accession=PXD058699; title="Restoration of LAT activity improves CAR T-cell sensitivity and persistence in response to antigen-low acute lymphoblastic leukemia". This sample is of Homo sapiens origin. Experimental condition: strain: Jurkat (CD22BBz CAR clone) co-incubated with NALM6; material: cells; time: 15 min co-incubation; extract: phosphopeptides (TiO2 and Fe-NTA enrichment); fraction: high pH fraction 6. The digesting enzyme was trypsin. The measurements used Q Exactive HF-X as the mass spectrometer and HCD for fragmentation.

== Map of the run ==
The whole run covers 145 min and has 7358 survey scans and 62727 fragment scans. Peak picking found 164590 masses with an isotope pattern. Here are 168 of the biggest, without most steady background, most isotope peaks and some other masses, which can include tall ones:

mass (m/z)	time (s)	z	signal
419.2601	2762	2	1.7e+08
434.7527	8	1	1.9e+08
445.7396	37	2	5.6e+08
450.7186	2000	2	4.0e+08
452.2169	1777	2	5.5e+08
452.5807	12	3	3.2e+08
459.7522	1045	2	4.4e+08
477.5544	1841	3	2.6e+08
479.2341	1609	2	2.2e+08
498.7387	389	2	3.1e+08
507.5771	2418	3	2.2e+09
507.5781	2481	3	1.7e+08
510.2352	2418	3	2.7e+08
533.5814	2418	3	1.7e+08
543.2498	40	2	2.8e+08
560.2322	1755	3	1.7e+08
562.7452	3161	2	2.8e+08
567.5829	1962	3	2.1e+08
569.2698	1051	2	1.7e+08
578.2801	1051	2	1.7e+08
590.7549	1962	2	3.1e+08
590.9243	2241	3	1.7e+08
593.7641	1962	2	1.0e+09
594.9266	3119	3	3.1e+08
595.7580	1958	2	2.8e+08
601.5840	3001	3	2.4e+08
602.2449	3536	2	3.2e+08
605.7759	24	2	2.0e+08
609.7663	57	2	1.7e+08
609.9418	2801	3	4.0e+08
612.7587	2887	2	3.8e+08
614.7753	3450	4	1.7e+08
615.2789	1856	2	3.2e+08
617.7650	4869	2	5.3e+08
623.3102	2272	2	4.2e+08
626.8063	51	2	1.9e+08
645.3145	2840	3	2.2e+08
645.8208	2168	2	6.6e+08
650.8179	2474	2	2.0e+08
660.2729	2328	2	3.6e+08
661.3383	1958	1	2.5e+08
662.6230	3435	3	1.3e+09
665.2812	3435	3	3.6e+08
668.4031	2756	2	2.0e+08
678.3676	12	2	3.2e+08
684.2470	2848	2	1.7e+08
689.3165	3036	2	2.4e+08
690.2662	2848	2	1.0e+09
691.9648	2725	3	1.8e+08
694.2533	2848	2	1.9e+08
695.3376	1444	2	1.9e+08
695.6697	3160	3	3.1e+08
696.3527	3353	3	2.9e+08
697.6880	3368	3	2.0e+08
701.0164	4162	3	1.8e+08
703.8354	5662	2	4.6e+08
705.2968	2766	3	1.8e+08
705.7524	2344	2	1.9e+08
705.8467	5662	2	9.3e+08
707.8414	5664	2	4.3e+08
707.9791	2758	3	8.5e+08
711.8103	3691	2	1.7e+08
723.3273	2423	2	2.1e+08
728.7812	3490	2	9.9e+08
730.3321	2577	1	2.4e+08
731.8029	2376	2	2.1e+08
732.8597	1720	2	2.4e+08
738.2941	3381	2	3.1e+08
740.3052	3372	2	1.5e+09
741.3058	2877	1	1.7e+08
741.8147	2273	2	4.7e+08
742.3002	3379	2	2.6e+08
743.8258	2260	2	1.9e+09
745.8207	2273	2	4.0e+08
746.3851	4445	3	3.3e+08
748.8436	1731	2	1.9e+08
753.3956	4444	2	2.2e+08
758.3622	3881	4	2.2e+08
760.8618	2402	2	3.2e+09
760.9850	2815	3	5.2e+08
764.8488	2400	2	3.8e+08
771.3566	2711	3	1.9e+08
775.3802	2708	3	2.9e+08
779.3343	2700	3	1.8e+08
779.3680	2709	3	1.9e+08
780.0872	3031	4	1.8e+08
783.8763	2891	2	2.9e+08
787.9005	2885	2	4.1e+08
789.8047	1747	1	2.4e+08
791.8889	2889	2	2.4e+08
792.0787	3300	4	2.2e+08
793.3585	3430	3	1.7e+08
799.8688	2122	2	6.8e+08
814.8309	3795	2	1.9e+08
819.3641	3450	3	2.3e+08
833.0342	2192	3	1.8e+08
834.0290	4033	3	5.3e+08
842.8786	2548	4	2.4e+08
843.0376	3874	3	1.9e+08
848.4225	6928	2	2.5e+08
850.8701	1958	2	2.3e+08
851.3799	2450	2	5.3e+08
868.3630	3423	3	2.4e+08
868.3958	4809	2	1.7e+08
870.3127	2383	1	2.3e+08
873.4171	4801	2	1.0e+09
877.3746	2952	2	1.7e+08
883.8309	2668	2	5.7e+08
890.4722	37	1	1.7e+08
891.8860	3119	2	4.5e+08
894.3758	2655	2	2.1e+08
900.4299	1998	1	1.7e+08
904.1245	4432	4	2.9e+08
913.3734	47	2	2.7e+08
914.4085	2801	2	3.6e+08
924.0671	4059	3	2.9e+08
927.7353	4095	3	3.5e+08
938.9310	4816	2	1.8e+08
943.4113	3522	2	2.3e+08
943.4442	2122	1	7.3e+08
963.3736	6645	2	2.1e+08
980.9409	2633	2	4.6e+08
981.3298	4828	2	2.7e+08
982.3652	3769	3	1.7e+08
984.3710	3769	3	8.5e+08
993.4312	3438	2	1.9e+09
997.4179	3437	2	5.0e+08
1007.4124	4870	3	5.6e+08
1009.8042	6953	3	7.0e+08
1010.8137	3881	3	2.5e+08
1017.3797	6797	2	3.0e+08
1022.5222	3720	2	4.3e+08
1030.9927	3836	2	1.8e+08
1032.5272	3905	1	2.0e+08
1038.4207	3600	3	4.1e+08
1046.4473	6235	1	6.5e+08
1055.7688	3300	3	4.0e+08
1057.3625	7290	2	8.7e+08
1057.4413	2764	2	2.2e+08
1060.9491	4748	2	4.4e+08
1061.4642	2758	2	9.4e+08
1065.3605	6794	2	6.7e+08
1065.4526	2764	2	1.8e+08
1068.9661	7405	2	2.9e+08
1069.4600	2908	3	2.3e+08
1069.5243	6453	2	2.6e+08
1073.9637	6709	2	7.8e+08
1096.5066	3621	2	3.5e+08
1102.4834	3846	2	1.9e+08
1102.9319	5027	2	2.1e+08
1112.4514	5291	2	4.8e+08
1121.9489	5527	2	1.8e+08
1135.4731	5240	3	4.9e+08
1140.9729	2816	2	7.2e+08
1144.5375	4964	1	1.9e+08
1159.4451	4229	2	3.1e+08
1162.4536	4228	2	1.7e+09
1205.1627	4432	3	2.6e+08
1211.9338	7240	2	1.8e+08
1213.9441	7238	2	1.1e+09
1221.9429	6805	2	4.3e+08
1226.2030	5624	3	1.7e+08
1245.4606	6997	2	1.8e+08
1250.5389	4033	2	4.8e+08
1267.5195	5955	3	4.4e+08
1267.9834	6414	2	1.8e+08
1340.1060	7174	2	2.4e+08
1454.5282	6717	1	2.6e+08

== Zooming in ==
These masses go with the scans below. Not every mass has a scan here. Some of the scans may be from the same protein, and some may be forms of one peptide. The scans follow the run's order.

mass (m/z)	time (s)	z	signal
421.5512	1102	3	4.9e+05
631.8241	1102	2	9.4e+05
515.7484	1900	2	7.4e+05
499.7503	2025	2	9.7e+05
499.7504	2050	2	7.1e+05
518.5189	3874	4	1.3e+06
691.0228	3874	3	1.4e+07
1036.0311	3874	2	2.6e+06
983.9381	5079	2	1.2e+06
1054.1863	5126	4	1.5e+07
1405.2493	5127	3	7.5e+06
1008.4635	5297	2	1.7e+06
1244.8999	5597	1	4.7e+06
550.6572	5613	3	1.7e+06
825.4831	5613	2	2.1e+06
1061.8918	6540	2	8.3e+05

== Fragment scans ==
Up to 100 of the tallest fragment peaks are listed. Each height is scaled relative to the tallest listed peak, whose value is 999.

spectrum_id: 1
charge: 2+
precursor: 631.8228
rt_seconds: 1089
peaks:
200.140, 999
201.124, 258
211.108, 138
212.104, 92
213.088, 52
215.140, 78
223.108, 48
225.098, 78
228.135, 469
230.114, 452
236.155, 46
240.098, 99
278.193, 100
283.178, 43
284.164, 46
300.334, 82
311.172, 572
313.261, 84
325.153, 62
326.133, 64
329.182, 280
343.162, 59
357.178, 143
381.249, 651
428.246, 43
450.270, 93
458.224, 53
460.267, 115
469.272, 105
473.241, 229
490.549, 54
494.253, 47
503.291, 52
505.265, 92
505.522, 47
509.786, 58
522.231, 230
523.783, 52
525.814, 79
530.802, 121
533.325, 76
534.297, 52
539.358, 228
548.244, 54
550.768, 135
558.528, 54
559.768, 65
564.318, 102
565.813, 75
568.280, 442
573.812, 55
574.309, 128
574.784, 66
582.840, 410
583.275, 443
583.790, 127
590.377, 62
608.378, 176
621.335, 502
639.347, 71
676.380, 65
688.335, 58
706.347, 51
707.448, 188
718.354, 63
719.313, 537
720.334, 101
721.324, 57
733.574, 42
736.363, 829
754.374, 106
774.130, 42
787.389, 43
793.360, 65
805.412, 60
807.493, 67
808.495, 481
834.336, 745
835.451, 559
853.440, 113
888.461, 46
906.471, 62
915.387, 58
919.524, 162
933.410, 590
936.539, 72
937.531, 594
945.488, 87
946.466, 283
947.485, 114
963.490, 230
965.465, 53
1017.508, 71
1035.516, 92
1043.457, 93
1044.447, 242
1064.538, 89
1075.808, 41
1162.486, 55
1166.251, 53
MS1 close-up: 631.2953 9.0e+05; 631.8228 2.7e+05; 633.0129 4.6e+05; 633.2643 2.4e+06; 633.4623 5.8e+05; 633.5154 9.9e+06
Top candidate: NLETVS[Phospho]PER[Label:13C(6)]K[Label:2H(4)] - secure, 99%
Protein: Nuclear protein MDM1 (MDM1, Q8TC05)
Identified fragments:
200.14 a2
937.53 y8-H3PO4
808.50 y7-H3PO4
228.14 b2
582.84 precursor-H3PO4^2
329.18 a3
539.36 y4
707.45 y6-H3PO4
608.38 y5-H3PO4
357.18 b3
211.11 b2-NH3
469.27 y8-H3PO4^2
1035.52 y8
313.26 y2
525.81 y9-H3PO4^2
1017.51 y8-H2O
906.47 y7
805.41 y6
688.34 y5-H2O
548.24 b9-NH3^2
458.22 b4
706.35 y5
888.46 y7-H2O

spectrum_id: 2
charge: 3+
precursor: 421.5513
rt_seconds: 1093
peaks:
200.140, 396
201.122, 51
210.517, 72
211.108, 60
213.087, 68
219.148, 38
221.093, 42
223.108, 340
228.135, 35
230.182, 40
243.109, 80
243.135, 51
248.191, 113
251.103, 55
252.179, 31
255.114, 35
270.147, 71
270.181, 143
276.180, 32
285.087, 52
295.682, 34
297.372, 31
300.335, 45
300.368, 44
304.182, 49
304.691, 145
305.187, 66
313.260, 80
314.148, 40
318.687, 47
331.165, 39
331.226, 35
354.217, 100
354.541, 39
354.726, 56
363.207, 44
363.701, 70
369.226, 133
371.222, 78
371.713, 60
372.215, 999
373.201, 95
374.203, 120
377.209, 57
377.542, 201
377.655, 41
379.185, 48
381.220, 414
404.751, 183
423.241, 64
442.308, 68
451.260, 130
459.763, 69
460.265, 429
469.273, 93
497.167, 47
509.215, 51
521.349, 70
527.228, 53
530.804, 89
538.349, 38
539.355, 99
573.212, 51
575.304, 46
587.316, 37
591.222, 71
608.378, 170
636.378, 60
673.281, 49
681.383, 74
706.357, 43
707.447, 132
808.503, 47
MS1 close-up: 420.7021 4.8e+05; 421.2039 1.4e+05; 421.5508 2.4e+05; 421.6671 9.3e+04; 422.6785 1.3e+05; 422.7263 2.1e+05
Same neutral mass as scan 1, at another charge and at about the same time. The peaks in common include scan 1's b2, y2, y4 and y5.
Top candidate: NLETVS[Phospho]PER[Label:13C(6)]K[Label:2H(4)] - secure, 99%
Protein: Nuclear protein MDM1 (MDM1, Q8TC05)
Identified fragments:
200.14 a2
404.75 y7-H3PO4^2
608.38 y5-H3PO4
304.69 y5-H3PO4^2
270.18 y4^2
707.45 y6-H3PO4
539.36 y4
469.27 y8-H3PO4^2
313.26 y2
521.35 y4-H2O
442.31 y3
211.11 b2-NH3
497.17 internal ETVS[Phospho]
808.50 y7-H3PO4
706.36 y5
228.14 b2

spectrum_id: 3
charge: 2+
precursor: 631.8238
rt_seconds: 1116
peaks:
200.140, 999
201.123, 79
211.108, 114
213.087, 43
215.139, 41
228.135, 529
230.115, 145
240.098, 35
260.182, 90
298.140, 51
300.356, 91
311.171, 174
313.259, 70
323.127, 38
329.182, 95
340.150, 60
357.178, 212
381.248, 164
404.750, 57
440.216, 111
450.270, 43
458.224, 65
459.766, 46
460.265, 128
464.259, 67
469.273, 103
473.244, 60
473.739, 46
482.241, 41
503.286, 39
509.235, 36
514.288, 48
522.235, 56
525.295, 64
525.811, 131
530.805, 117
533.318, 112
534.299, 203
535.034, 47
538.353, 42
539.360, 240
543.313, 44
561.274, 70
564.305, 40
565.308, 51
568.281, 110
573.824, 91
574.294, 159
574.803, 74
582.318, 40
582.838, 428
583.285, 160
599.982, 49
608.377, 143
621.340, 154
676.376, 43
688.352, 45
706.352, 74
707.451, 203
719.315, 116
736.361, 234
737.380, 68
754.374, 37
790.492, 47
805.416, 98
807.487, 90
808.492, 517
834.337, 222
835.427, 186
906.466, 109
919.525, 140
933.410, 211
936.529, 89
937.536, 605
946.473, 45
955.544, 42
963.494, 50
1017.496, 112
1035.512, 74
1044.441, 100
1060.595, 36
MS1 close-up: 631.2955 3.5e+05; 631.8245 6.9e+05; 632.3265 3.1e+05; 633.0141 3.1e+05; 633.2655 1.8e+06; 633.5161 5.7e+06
Same neutral mass as scan 2, in a different charge state and at about the same time. Recurring here: scan 2's b2, y2, y4 and y5.
Top candidate: NLETVS[Phospho]PER[Label:13C(6)]K[Label:2H(4)] - secure, 99%
Protein: Nuclear protein MDM1 (MDM1, Q8TC05)
Identified fragments:
200.14 a2
937.54 y8-H3PO4
228.14 b2
808.49 y7-H3PO4
582.84 precursor-H3PO4^2
539.36 y4
357.18 b3
707.45 y6-H3PO4
608.38 y5-H3PO4
525.81 y9-H3PO4^2
211.11 b2-NH3
1017.50 y8-H2O
440.22 b4-H2O
906.47 y7
469.27 y8-H3PO4^2
805.42 y6
329.18 a3
201.12 internal TV
574.80 y9^2
706.35 y5
1035.51 y8
313.26 y2
458.22 b4
340.15 b3-NH3
404.75 y7-H3PO4^2
688.35 y5-H2O

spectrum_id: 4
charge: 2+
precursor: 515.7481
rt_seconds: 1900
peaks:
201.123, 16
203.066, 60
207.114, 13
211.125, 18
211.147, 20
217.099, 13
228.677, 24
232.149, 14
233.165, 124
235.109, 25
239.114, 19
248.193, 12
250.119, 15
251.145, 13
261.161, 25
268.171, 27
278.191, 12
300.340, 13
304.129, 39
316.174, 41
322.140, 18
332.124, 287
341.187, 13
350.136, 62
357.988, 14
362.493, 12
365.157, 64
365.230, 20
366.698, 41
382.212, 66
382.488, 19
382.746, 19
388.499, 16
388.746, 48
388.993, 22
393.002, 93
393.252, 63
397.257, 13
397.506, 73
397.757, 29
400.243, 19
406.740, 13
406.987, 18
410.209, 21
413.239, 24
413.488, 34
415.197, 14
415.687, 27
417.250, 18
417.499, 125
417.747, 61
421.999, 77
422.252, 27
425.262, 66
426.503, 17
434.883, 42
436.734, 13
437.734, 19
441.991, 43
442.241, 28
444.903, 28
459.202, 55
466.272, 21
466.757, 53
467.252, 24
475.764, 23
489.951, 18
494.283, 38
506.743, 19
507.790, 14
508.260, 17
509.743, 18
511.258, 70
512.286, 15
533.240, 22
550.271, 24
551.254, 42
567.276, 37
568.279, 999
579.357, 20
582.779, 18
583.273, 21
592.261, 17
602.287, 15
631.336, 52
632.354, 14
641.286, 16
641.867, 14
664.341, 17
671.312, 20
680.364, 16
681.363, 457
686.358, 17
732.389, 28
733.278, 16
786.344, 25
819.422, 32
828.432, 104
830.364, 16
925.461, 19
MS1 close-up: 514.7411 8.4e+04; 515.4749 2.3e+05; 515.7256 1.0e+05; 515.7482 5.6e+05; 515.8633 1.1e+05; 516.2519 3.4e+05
Top candidate: DSFIGENSR[Label:13C(6)] - secure, 99%
Protein: Kinesin-like protein KIF2A (KIF2A, O00139) (or a close relative)
Identified fragments:
568.28 y5
681.36 y6
332.12 b3-H2O
233.17 internal FI-CO
828.43 y7
511.26 y4
382.21 y3
350.14 b3
203.07 b2
551.25 y5-NH3
268.17 y2
261.16 internal FI
235.11 internal SF
550.27 y5-H2O
506.74 precursor-H2O^2
322.14 a3
664.34 y6-NH3
217.10 internal SF-H2O
341.19 y6^2
207.11 internal SF-CO
251.15 y2-NH3

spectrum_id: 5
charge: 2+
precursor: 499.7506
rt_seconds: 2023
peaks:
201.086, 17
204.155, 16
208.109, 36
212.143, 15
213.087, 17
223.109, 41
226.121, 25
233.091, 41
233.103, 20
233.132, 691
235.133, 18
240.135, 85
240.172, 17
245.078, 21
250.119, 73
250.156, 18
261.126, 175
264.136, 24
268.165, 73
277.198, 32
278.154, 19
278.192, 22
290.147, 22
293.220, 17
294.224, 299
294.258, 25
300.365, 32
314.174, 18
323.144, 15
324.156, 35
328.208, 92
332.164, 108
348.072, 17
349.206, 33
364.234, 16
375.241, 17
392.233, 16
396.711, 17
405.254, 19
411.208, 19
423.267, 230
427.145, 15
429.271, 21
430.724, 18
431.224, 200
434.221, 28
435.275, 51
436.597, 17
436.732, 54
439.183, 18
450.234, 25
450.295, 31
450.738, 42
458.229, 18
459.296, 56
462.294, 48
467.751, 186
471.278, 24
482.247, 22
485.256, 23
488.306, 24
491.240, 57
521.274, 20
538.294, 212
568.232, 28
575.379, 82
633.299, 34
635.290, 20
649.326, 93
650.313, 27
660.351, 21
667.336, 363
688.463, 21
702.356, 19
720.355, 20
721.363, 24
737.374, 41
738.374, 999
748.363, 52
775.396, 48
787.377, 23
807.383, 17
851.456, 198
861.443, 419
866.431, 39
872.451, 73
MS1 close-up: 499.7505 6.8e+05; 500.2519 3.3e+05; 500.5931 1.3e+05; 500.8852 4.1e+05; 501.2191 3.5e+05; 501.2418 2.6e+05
Top candidate: M[Oxidation]LAEDELR[Label:13C(6)] - secure, 99%
Protein: ADP-ribosylation factor 1 (ARF1, P84077) (or a close relative)
Identified fragments:
738.37 y6
233.13 a2
667.34 y5
294.22 y2
423.27 y3
538.29 y4
851.46 y7
467.75 precursor-CH4SO^2
261.13 b2
332.16 b3
649.33 y5-H2O
268.17 b3-CH4SO
491.24 precursor-NH3^2
277.20 y2-NH3
650.31 y5-NH3
245.08 internal ED
405.25 y3-H2O
314.17 internal LAE
201.09 internal AE

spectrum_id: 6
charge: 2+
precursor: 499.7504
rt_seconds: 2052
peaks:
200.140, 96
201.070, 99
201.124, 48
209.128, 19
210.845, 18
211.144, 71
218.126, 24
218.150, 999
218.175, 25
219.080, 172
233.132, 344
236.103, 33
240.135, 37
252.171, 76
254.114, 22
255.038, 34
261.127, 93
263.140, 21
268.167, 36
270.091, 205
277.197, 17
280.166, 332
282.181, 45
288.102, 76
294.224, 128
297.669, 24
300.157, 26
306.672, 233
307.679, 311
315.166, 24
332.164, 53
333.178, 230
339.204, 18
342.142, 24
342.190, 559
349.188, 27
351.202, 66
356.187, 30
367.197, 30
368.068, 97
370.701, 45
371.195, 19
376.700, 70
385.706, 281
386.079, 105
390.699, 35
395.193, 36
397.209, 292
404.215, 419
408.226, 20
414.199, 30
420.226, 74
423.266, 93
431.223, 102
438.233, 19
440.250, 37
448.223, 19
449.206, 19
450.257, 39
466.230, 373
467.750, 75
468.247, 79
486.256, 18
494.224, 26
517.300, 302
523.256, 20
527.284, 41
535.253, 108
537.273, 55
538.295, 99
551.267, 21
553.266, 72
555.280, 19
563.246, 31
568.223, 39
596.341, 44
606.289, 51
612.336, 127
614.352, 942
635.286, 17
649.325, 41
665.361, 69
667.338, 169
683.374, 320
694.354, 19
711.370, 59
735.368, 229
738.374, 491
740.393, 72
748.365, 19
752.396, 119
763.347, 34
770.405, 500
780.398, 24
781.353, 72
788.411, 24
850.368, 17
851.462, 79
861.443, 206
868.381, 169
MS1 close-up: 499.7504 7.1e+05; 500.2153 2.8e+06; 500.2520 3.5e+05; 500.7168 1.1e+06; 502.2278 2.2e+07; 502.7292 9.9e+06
Same precursor as scan 5 and at about the same time. Recurring here: that scan's b2, b3, y2, y3, y4, y5, y6 and y7.
Top candidate: M[Oxidation]LAEDELR[Label:13C(6)] - probable, 90%
Protein: ADP-ribosylation factor 1 (ARF1, P84077) (or a close relative)
Identified fragments:
738.37 y6
233.13 a2
397.21 b4-CH4SO
667.34 y5
294.22 y2
538.30 y4
423.27 y3
261.13 b2
851.46 y7
467.75 precursor-CH4SO^2
332.16 b3
649.33 y5-H2O
268.17 b3-CH4SO
277.20 y2-NH3

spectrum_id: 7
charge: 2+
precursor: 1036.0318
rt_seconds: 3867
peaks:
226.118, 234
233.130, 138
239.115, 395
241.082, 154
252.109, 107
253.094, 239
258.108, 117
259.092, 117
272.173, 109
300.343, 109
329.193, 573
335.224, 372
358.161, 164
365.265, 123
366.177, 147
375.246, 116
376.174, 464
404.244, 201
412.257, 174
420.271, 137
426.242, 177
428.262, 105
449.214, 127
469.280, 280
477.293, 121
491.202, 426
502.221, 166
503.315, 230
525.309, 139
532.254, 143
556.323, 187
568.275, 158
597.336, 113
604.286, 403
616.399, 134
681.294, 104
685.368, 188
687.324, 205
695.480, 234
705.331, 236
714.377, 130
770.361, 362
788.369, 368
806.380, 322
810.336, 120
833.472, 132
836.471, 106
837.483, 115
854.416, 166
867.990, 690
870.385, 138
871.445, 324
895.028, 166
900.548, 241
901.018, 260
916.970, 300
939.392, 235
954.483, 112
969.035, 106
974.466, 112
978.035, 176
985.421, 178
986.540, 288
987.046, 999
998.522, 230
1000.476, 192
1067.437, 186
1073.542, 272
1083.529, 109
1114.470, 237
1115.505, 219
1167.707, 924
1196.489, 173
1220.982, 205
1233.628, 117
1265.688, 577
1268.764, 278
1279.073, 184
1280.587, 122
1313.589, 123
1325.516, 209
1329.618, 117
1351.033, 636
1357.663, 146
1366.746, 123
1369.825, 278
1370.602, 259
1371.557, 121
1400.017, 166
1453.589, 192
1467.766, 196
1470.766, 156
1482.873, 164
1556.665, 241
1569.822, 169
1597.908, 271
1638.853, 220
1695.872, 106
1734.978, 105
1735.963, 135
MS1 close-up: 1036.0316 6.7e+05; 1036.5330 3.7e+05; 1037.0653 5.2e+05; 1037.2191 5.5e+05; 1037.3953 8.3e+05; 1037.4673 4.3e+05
Top candidate: THHDLTTPAVGGAVLVS[Phospho]PSK[Label:2H(4)] - secure, 98%
Protein: Nuclear protein MDM1 (MDM1, Q8TC05)
Identified fragments:
987.05 precursor-H3PO4^2
1167.71 y13-H3PO4
867.99 y18-H3PO4^2
1265.69 y13
376.17 b3
491.20 b4
604.29 b5
239.12 b2
335.22 y3
788.37 b7-H2O
806.38 b7
916.97 y18^2
1369.83 y15-H3PO4
1268.76 y14-H3PO4
1073.54 b10
1597.91 y17-H3PO4
900.55 y10-H3PO4
253.09 internal HD
705.33 b6
998.52 y10
503.32 y5-H3PO4
1638.85 b17-H3PO4
687.32 b6-H2O
404.24 y4-H3PO4
1467.77 y15
1569.82 b16
502.22 y4
1482.87 y16-H3PO4
358.16 b3-H2O
1470.77 b15
366.18 internal HDL
1357.66 b14
616.40 y6-H3PO4
714.38 y6
1366.75 y14
974.47 b9
1695.87 y17
1734.98 y18-H3PO4

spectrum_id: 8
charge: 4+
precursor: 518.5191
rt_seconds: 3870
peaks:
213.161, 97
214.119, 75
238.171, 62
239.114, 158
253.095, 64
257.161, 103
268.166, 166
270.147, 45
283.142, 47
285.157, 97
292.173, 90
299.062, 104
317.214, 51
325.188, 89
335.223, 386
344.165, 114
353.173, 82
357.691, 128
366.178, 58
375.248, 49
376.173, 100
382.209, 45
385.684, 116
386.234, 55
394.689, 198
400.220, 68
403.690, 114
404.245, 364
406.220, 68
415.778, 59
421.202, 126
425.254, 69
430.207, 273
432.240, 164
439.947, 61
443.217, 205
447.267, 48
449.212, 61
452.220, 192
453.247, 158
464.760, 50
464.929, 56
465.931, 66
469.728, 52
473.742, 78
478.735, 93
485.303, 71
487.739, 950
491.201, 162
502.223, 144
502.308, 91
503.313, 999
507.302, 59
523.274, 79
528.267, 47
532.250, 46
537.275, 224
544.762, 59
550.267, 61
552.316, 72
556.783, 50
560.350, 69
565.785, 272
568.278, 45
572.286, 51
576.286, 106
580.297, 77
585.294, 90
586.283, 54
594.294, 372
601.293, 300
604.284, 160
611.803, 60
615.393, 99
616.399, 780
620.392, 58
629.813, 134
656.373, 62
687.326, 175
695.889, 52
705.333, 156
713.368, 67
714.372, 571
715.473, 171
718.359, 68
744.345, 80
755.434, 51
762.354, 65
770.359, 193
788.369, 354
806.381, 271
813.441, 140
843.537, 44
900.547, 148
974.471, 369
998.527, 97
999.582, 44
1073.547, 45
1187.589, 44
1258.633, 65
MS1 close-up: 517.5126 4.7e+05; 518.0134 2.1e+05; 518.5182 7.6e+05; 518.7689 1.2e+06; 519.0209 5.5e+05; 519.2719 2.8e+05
Same neutral mass as scan 7, at another charge and at about the same time. Shared peaks include scan 7's b6, b7, b9, b10, y3, y4, y6 and y10.
Top candidate: THHDLTTPAVGGAVLVS[Phospho]PSK[Label:2H(4)] - secure, 99%
Protein: Nuclear protein MDM1 (MDM1, Q8TC05)
Identified fragments:
503.31 y5-H3PO4
487.74 b9^2
616.40 y6-H3PO4
714.37 y6
335.22 y3
594.29 b12^2
974.47 b9
404.25 y4-H3PO4
788.37 b7-H2O
601.29 y5
565.79 b11^2
806.38 b7
537.28 b10^2
443.22 b8-H2O^2
394.69 b7-H2O^2
452.22 b8^2
687.33 b6-H2O
715.47 y7-H3PO4
268.17 internal PAV
491.20 b4
604.28 b5
453.25 internal PAVGGA
239.11 b2
705.33 b6
900.55 y10-H3PO4
502.22 y4
813.44 y7
629.81 b13^2
357.69 y6^2
403.69 b7^2
344.17 b6-H2O^2
576.29 a5
376.17 b3
285.16 internal AVGG
213.16 internal VL
998.53 y10
478.74 b9-H2O^2
585.29 b12-H2O^2
325.19 internal PAVG
353.17 b6^2
214.12 internal VGG
1258.63 b13
253.10 internal HD
238.17 y2
366.18 internal HDL
317.21 y3-H2O
556.78 b11-H2O^2
528.27 b10-H2O^2
382.21 internal PAVGG
270.15 internal TPA
1073.55 b10
1187.59 b12

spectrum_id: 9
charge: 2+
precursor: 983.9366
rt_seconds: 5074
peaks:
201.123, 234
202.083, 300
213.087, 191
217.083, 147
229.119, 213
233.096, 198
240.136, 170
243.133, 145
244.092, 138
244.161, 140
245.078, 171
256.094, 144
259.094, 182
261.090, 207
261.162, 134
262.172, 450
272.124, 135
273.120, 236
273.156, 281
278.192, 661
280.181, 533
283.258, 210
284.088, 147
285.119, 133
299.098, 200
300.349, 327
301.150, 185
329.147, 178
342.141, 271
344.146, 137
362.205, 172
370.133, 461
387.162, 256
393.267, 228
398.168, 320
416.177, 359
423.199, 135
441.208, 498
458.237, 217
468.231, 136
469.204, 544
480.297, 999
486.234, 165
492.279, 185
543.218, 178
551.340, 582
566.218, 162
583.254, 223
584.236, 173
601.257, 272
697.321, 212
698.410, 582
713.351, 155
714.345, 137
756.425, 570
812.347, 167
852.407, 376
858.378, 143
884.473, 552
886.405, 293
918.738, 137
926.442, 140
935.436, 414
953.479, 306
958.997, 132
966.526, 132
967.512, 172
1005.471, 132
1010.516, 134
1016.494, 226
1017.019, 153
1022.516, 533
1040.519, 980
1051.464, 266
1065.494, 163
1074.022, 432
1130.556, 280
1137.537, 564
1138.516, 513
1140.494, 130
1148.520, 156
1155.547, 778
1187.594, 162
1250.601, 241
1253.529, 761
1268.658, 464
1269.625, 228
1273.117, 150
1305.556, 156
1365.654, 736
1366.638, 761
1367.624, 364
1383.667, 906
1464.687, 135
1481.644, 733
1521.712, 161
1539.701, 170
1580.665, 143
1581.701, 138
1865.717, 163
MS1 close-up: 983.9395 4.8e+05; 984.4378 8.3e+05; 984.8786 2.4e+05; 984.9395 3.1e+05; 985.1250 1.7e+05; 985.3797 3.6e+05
Top candidate: ANSGGVDLDSS[Phospho]GEFASIEK[Label:2H(4)] - secure, 98%
Protein: Ras-responsive element-binding protein 1 (RREB1, Q92766)
Identified fragments:
480.30 y4
1040.52 y10-H3PO4
1383.67 y13-H3PO4
1155.55 y11-H3PO4
1253.53 y11
1481.64 y13
551.34 y5
698.41 y6
884.47 y8
469.20 b6-NH3
280.18 y2
1138.52 y10
370.13 b5-NH3
262.17 y2-H2O
953.48 y9-H3PO4
202.08 internal NS
601.26 b7
1051.46 y9
387.16 b5
273.12 b3
201.12 internal SI
393.27 y3
583.25 b7-H2O
458.24 a6
229.12 internal DL
697.32 b8-NH3
301.15 internal SGGV
329.15 internal GGVD
584.24 b7-NH3
812.35 b9-NH3
486.23 b6
243.13 internal IE
256.09 b3-NH3
344.15 internal DLD
714.35 b8
272.12 internal GVD

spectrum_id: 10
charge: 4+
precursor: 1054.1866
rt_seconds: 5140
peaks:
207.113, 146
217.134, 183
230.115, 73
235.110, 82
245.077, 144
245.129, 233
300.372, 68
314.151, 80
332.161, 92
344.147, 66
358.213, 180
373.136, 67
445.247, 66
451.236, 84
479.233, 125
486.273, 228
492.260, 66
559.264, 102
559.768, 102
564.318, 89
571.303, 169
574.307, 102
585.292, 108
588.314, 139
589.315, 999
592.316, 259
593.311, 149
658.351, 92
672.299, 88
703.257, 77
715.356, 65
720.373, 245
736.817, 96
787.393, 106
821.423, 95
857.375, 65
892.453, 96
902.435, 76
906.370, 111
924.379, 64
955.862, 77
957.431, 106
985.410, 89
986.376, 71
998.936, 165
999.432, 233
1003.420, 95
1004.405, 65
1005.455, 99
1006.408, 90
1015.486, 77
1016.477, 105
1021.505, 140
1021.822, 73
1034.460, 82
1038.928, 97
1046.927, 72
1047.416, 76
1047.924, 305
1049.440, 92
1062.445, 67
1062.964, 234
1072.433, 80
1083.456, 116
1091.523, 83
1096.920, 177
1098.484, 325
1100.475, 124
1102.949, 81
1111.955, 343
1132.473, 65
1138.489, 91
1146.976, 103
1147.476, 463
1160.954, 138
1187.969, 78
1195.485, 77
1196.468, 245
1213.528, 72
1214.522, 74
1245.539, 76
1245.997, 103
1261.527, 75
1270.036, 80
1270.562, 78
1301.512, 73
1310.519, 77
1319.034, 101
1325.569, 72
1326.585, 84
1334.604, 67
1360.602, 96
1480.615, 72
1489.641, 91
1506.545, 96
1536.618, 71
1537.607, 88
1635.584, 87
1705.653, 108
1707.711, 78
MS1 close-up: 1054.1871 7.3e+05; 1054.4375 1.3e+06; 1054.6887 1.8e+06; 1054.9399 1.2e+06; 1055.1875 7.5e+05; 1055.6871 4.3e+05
Top candidate: FSPFLQTAEDNTQDEVAGAPADHHGPS[Phospho]DEEQGS[Phospho]PPEDK[Label:2H(4)] - secure, 99%
Protein: Ras-responsive element-binding protein 1 (RREB1, Q92766)
Identified fragments:
589.32 y5
1147.48 y22-H3PO4^2
1111.96 y21-H3PO4^2
1047.92 y19-H3PO4^2
592.32 b5
720.37 b6
1196.47 y22^2
245.13 internal PF
486.27 internal PFLQ
217.13 internal PF-CO
358.21 internal PFL
1096.92 y19^2
571.30 y5-H2O
207.11 a2
245.08 internal ED
1021.51 b9
1160.95 y21^2
479.23 b4
1083.46 y20-H3PO4^2
906.37 y16-H3PO4^2
1246.00 y23^2
574.31 b5-H2O
1319.03 y25-H3PO4^2
892.45 b8
821.42 b7
332.16 b3
564.32 a5
1537.61 y14-H3PO4
1635.58 y14
451.24 a4
235.11 b2
314.15 b3-H2O
1310.52 y24^2
1261.53 y24-H3PO4^2
230.12 internal QT
1301.51 y24-H2O^2
1334.60 b12-NH3
373.14 internal QDE
492.26 y4
344.15 internal DEV
445.25 internal SPFL
715.36 y7-H3PO4
924.38 y8-NH3

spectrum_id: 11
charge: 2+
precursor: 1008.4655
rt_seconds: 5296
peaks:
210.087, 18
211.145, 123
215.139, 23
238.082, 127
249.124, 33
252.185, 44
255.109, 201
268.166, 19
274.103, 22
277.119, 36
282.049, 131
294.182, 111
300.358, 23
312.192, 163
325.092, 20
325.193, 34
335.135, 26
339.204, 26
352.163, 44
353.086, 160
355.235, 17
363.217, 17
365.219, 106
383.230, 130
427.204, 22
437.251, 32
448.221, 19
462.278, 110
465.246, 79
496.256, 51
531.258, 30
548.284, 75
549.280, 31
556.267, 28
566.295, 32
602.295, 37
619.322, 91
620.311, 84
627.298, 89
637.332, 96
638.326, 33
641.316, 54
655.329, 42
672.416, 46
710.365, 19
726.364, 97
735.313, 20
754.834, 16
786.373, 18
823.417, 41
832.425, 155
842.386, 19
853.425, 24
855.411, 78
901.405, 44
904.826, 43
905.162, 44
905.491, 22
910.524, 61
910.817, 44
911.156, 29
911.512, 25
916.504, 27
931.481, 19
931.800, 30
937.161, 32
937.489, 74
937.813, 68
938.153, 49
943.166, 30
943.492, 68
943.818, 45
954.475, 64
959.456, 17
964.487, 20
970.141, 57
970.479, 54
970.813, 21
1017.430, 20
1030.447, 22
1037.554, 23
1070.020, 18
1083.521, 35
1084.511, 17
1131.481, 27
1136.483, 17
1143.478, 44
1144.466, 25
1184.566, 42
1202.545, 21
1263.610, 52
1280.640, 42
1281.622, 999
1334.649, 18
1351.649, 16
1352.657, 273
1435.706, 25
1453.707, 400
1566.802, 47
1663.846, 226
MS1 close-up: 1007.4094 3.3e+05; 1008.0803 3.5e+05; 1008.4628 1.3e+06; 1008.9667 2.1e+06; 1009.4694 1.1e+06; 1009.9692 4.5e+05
Top candidate: S[Phospho]NAPITAPTEVEVMDETK[Label:2H(4)] - secure, 99%
Protein: Casein kinase I isoform gamma-3 (CSNK1G3, Q9Y6M4)
Identified fragments:
1281.62 y11
1453.71 y13
1352.66 y12
1663.85 y15
255.11 b3-H3PO4
312.19 internal PIT
353.09 b3
832.43 y15^2
282.05 b2
383.23 internal APIT
211.15 internal PI
294.18 internal PIT-H2O
726.36 y6
637.33 b7-H3PO4
627.30 y5
465.25 b5-H3PO4
855.41 y7
954.48 y8
641.32 y11^2
1263.61 y11-H2O
496.26 y4
1566.80 y14
352.16 b4-H3PO4
252.19 y2
1184.57 y10
655.33 internal PTEVEV
823.42 y15-H2O^2
1083.52 y9
566.30 b6-H3PO4
556.27 internal PTEVE
1435.71 y13-H2O
215.14 internal IT
964.49 b10-H3PO4
735.31 b7
325.09 a3
1334.65 y12-H2O
363.22 y3-H2O

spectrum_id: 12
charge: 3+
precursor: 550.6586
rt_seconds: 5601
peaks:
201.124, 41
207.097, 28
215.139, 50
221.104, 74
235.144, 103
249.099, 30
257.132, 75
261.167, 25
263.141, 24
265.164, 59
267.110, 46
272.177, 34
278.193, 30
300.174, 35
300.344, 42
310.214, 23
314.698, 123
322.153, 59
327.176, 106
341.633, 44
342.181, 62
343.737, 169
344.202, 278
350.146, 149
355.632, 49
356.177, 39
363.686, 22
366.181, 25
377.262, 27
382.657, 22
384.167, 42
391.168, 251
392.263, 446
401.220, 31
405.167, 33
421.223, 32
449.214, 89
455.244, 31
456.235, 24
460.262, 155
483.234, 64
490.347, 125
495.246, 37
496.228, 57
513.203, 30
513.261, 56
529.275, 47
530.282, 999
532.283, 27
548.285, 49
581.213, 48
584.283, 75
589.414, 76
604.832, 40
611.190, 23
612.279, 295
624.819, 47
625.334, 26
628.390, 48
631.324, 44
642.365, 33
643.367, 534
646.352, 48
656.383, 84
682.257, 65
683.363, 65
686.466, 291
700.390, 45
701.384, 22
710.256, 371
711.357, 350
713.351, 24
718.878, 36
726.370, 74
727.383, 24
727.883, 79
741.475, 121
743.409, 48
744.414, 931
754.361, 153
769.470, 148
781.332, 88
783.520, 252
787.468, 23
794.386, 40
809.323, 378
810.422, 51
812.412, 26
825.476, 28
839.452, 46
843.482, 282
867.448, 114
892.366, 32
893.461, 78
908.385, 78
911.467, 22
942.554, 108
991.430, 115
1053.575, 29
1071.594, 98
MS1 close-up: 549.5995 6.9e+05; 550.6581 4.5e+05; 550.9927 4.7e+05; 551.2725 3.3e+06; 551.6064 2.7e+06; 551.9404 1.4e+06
Top candidate: R[Label:13C(6)]VES[Phospho]PVLPPVLVPR[Label:13C(6)] - secure, 99%
Protein: Mothers against decapentaplegic homolog 1 (SMAD1, Q15797) (or a close relative)
Identified fragments:
744.41 y13^2
392.26 y7^2
686.47 y6
783.52 y7
343.74 y6^2
460.26 b4-H3PO4
754.36 b6
769.47 b7-H3PO4
490.35 y4
867.45 b7
656.38 b6-H3PO4
589.41 y5
726.37 a6
839.45 a7
278.19 y2
377.26 y3
261.17 y2-NH3
310.21 internal PVL

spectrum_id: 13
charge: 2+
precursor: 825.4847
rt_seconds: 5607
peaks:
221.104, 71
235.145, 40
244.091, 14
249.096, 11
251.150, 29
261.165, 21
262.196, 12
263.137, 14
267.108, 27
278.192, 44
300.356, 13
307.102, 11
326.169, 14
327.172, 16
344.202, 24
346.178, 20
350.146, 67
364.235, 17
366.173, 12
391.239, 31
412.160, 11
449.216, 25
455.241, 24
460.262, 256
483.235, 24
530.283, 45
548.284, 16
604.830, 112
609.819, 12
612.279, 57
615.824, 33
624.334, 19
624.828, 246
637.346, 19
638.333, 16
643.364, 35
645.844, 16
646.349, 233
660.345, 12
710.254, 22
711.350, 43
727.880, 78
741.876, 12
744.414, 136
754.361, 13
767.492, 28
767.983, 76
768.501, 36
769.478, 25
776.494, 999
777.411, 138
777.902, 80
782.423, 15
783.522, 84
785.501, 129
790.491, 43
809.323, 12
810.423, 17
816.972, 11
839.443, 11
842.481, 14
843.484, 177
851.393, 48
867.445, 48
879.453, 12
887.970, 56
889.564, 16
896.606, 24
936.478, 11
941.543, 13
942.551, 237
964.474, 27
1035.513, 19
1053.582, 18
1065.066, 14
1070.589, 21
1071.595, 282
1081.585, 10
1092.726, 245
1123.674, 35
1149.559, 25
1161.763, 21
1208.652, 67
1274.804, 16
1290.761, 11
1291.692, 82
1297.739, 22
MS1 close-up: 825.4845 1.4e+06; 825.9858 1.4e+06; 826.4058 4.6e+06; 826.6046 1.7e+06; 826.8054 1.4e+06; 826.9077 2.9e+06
Same neutral mass as scan 12, at another charge and at about the same time. Recurring here: that scan's b6, b7, y2, y7 and y13^2.
Top candidate: R[Label:13C(6)]VES[Phospho]PVLPPVLVPR[Label:13C(6)] - secure, 99%
Protein: Mothers against decapentaplegic homolog 1 (SMAD1, Q15797) (or a close relative)
Identified fragments:
776.49 precursor-H3PO4^2
460.26 b4-H3PO4
1092.73 y10
744.41 y13^2
783.52 y7
867.45 b7
278.19 y2
391.24 b3
896.61 y8
261.17 y2-NH3
1274.80 b12-H3PO4
754.36 b6
262.20 b2
816.97 precursor-NH3^2

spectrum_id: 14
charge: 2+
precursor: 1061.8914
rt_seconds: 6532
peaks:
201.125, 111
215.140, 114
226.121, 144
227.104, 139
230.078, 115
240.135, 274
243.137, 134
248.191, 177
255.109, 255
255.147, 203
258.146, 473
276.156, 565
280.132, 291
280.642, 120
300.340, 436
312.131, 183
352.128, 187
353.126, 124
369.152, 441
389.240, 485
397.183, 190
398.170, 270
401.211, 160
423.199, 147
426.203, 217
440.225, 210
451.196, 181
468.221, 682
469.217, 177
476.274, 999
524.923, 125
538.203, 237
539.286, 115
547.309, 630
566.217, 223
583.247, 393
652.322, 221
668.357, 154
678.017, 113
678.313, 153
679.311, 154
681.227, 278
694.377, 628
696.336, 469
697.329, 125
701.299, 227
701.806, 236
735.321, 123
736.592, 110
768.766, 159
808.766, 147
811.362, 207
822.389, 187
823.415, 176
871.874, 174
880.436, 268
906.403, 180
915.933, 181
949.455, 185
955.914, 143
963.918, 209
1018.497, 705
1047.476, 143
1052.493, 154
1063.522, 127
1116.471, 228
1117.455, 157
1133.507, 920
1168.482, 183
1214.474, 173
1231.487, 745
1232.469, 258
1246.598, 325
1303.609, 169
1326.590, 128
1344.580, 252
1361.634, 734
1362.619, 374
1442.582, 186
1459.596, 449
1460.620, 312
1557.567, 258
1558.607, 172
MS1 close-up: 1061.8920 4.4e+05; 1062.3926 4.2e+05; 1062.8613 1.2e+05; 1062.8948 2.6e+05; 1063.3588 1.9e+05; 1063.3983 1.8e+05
Top candidate: ANS[Phospho]GGVDLDS[Phospho]S[Phospho]GEFASIEK - probable, 90%
Protein: Ras-responsive element-binding protein 1 (RREB1, Q92766)
Identified fragments:
476.27 y4
1231.49 y11-H3PO4
468.22 b6-H3PO4
547.31 y5
694.38 y6
276.16 y2
389.24 y3
258.15 y2-H2O
696.34 b8-H3PO4
1459.60 y13-H3PO4
369.15 b5-H3PO4
583.25 b7-H3PO4
681.23 b7
880.44 y8
1557.57 y13
255.11 b3-H3PO4
1344.58 y12-H3PO4
1116.47 y10-H3PO4
811.36 b9-H3PO4
949.46 y9-H3PO4
312.13 b4-H3PO4
823.42 y7
201.13 internal SI

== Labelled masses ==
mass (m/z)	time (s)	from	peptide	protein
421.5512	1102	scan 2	NLETVS[Phospho]PER[Label:13C(6)]K[Label:2H(4)]	MDM1
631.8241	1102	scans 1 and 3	NLETVS[Phospho]PER[Label:13C(6)]K[Label:2H(4)]	MDM1
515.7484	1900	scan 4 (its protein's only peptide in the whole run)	DSFIGENSR[Label:13C(6)]	KIF2A (or a close relative) (rests on one peptide)
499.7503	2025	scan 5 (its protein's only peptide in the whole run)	M[Oxidation]LAEDELR[Label:13C(6)]	ARF1 (or a close relative) (rests on one peptide)
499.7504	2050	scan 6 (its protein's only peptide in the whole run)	M[Oxidation]LAEDELR[Label:13C(6)]	ARF1 (or a close relative) (rests on one peptide)
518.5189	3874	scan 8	THHDLTTPAVGGAVLVS[Phospho]PSK[Label:2H(4)]	MDM1
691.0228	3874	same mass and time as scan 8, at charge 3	THHDLTTPAVGGAVLVS[Phospho]PSK[Label:2H(4)]	MDM1
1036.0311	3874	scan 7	THHDLTTPAVGGAVLVS[Phospho]PSK[Label:2H(4)]	MDM1
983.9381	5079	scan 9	ANSGGVDLDSS[Phospho]GEFASIEK[Label:2H(4)]	RREB1
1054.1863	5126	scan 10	FSPFLQTAEDNTQDEVAGAPADHHGPS[Phospho]DEEQGS[Phospho]PPEDK[Label:2H(4)]	RREB1
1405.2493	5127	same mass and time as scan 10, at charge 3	FSPFLQTAEDNTQDEVAGAPADHHGPS[Phospho]DEEQGS[Phospho]PPEDK[Label:2H(4)]	RREB1
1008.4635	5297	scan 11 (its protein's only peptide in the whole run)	S[Phospho]NAPITAPTEVEVMDETK[Label:2H(4)]	CSNK1G3 (rests on one peptide)
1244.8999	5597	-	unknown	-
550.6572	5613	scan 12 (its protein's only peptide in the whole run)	R[Label:13C(6)]VES[Phospho]PVLPPVLVPR[Label:13C(6)]	SMAD1 (or a close relative) (rests on one peptide)
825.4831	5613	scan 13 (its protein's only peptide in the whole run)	R[Label:13C(6)]VES[Phospho]PVLPPVLVPR[Label:13C(6)]	SMAD1 (or a close relative) (rests on one peptide)
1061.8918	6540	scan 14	ANS[Phospho]GGVDLDS[Phospho]S[Phospho]GEFASIEK	RREB1

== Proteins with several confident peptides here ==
- Scans 1, 2, 3, 7 and 8: 2 peptides of Nuclear protein MDM1 (MDM1, Q8TC05). These scans cover residues 258-267 and 527-546 of its 714 residues.
- Scans 9, 10 and 14: 2 peptides of Ras-responsive element-binding protein 1 (RREB1, Q92766). These scans cover residues 1165-1183 and 1193-1230 of its 1687 residues.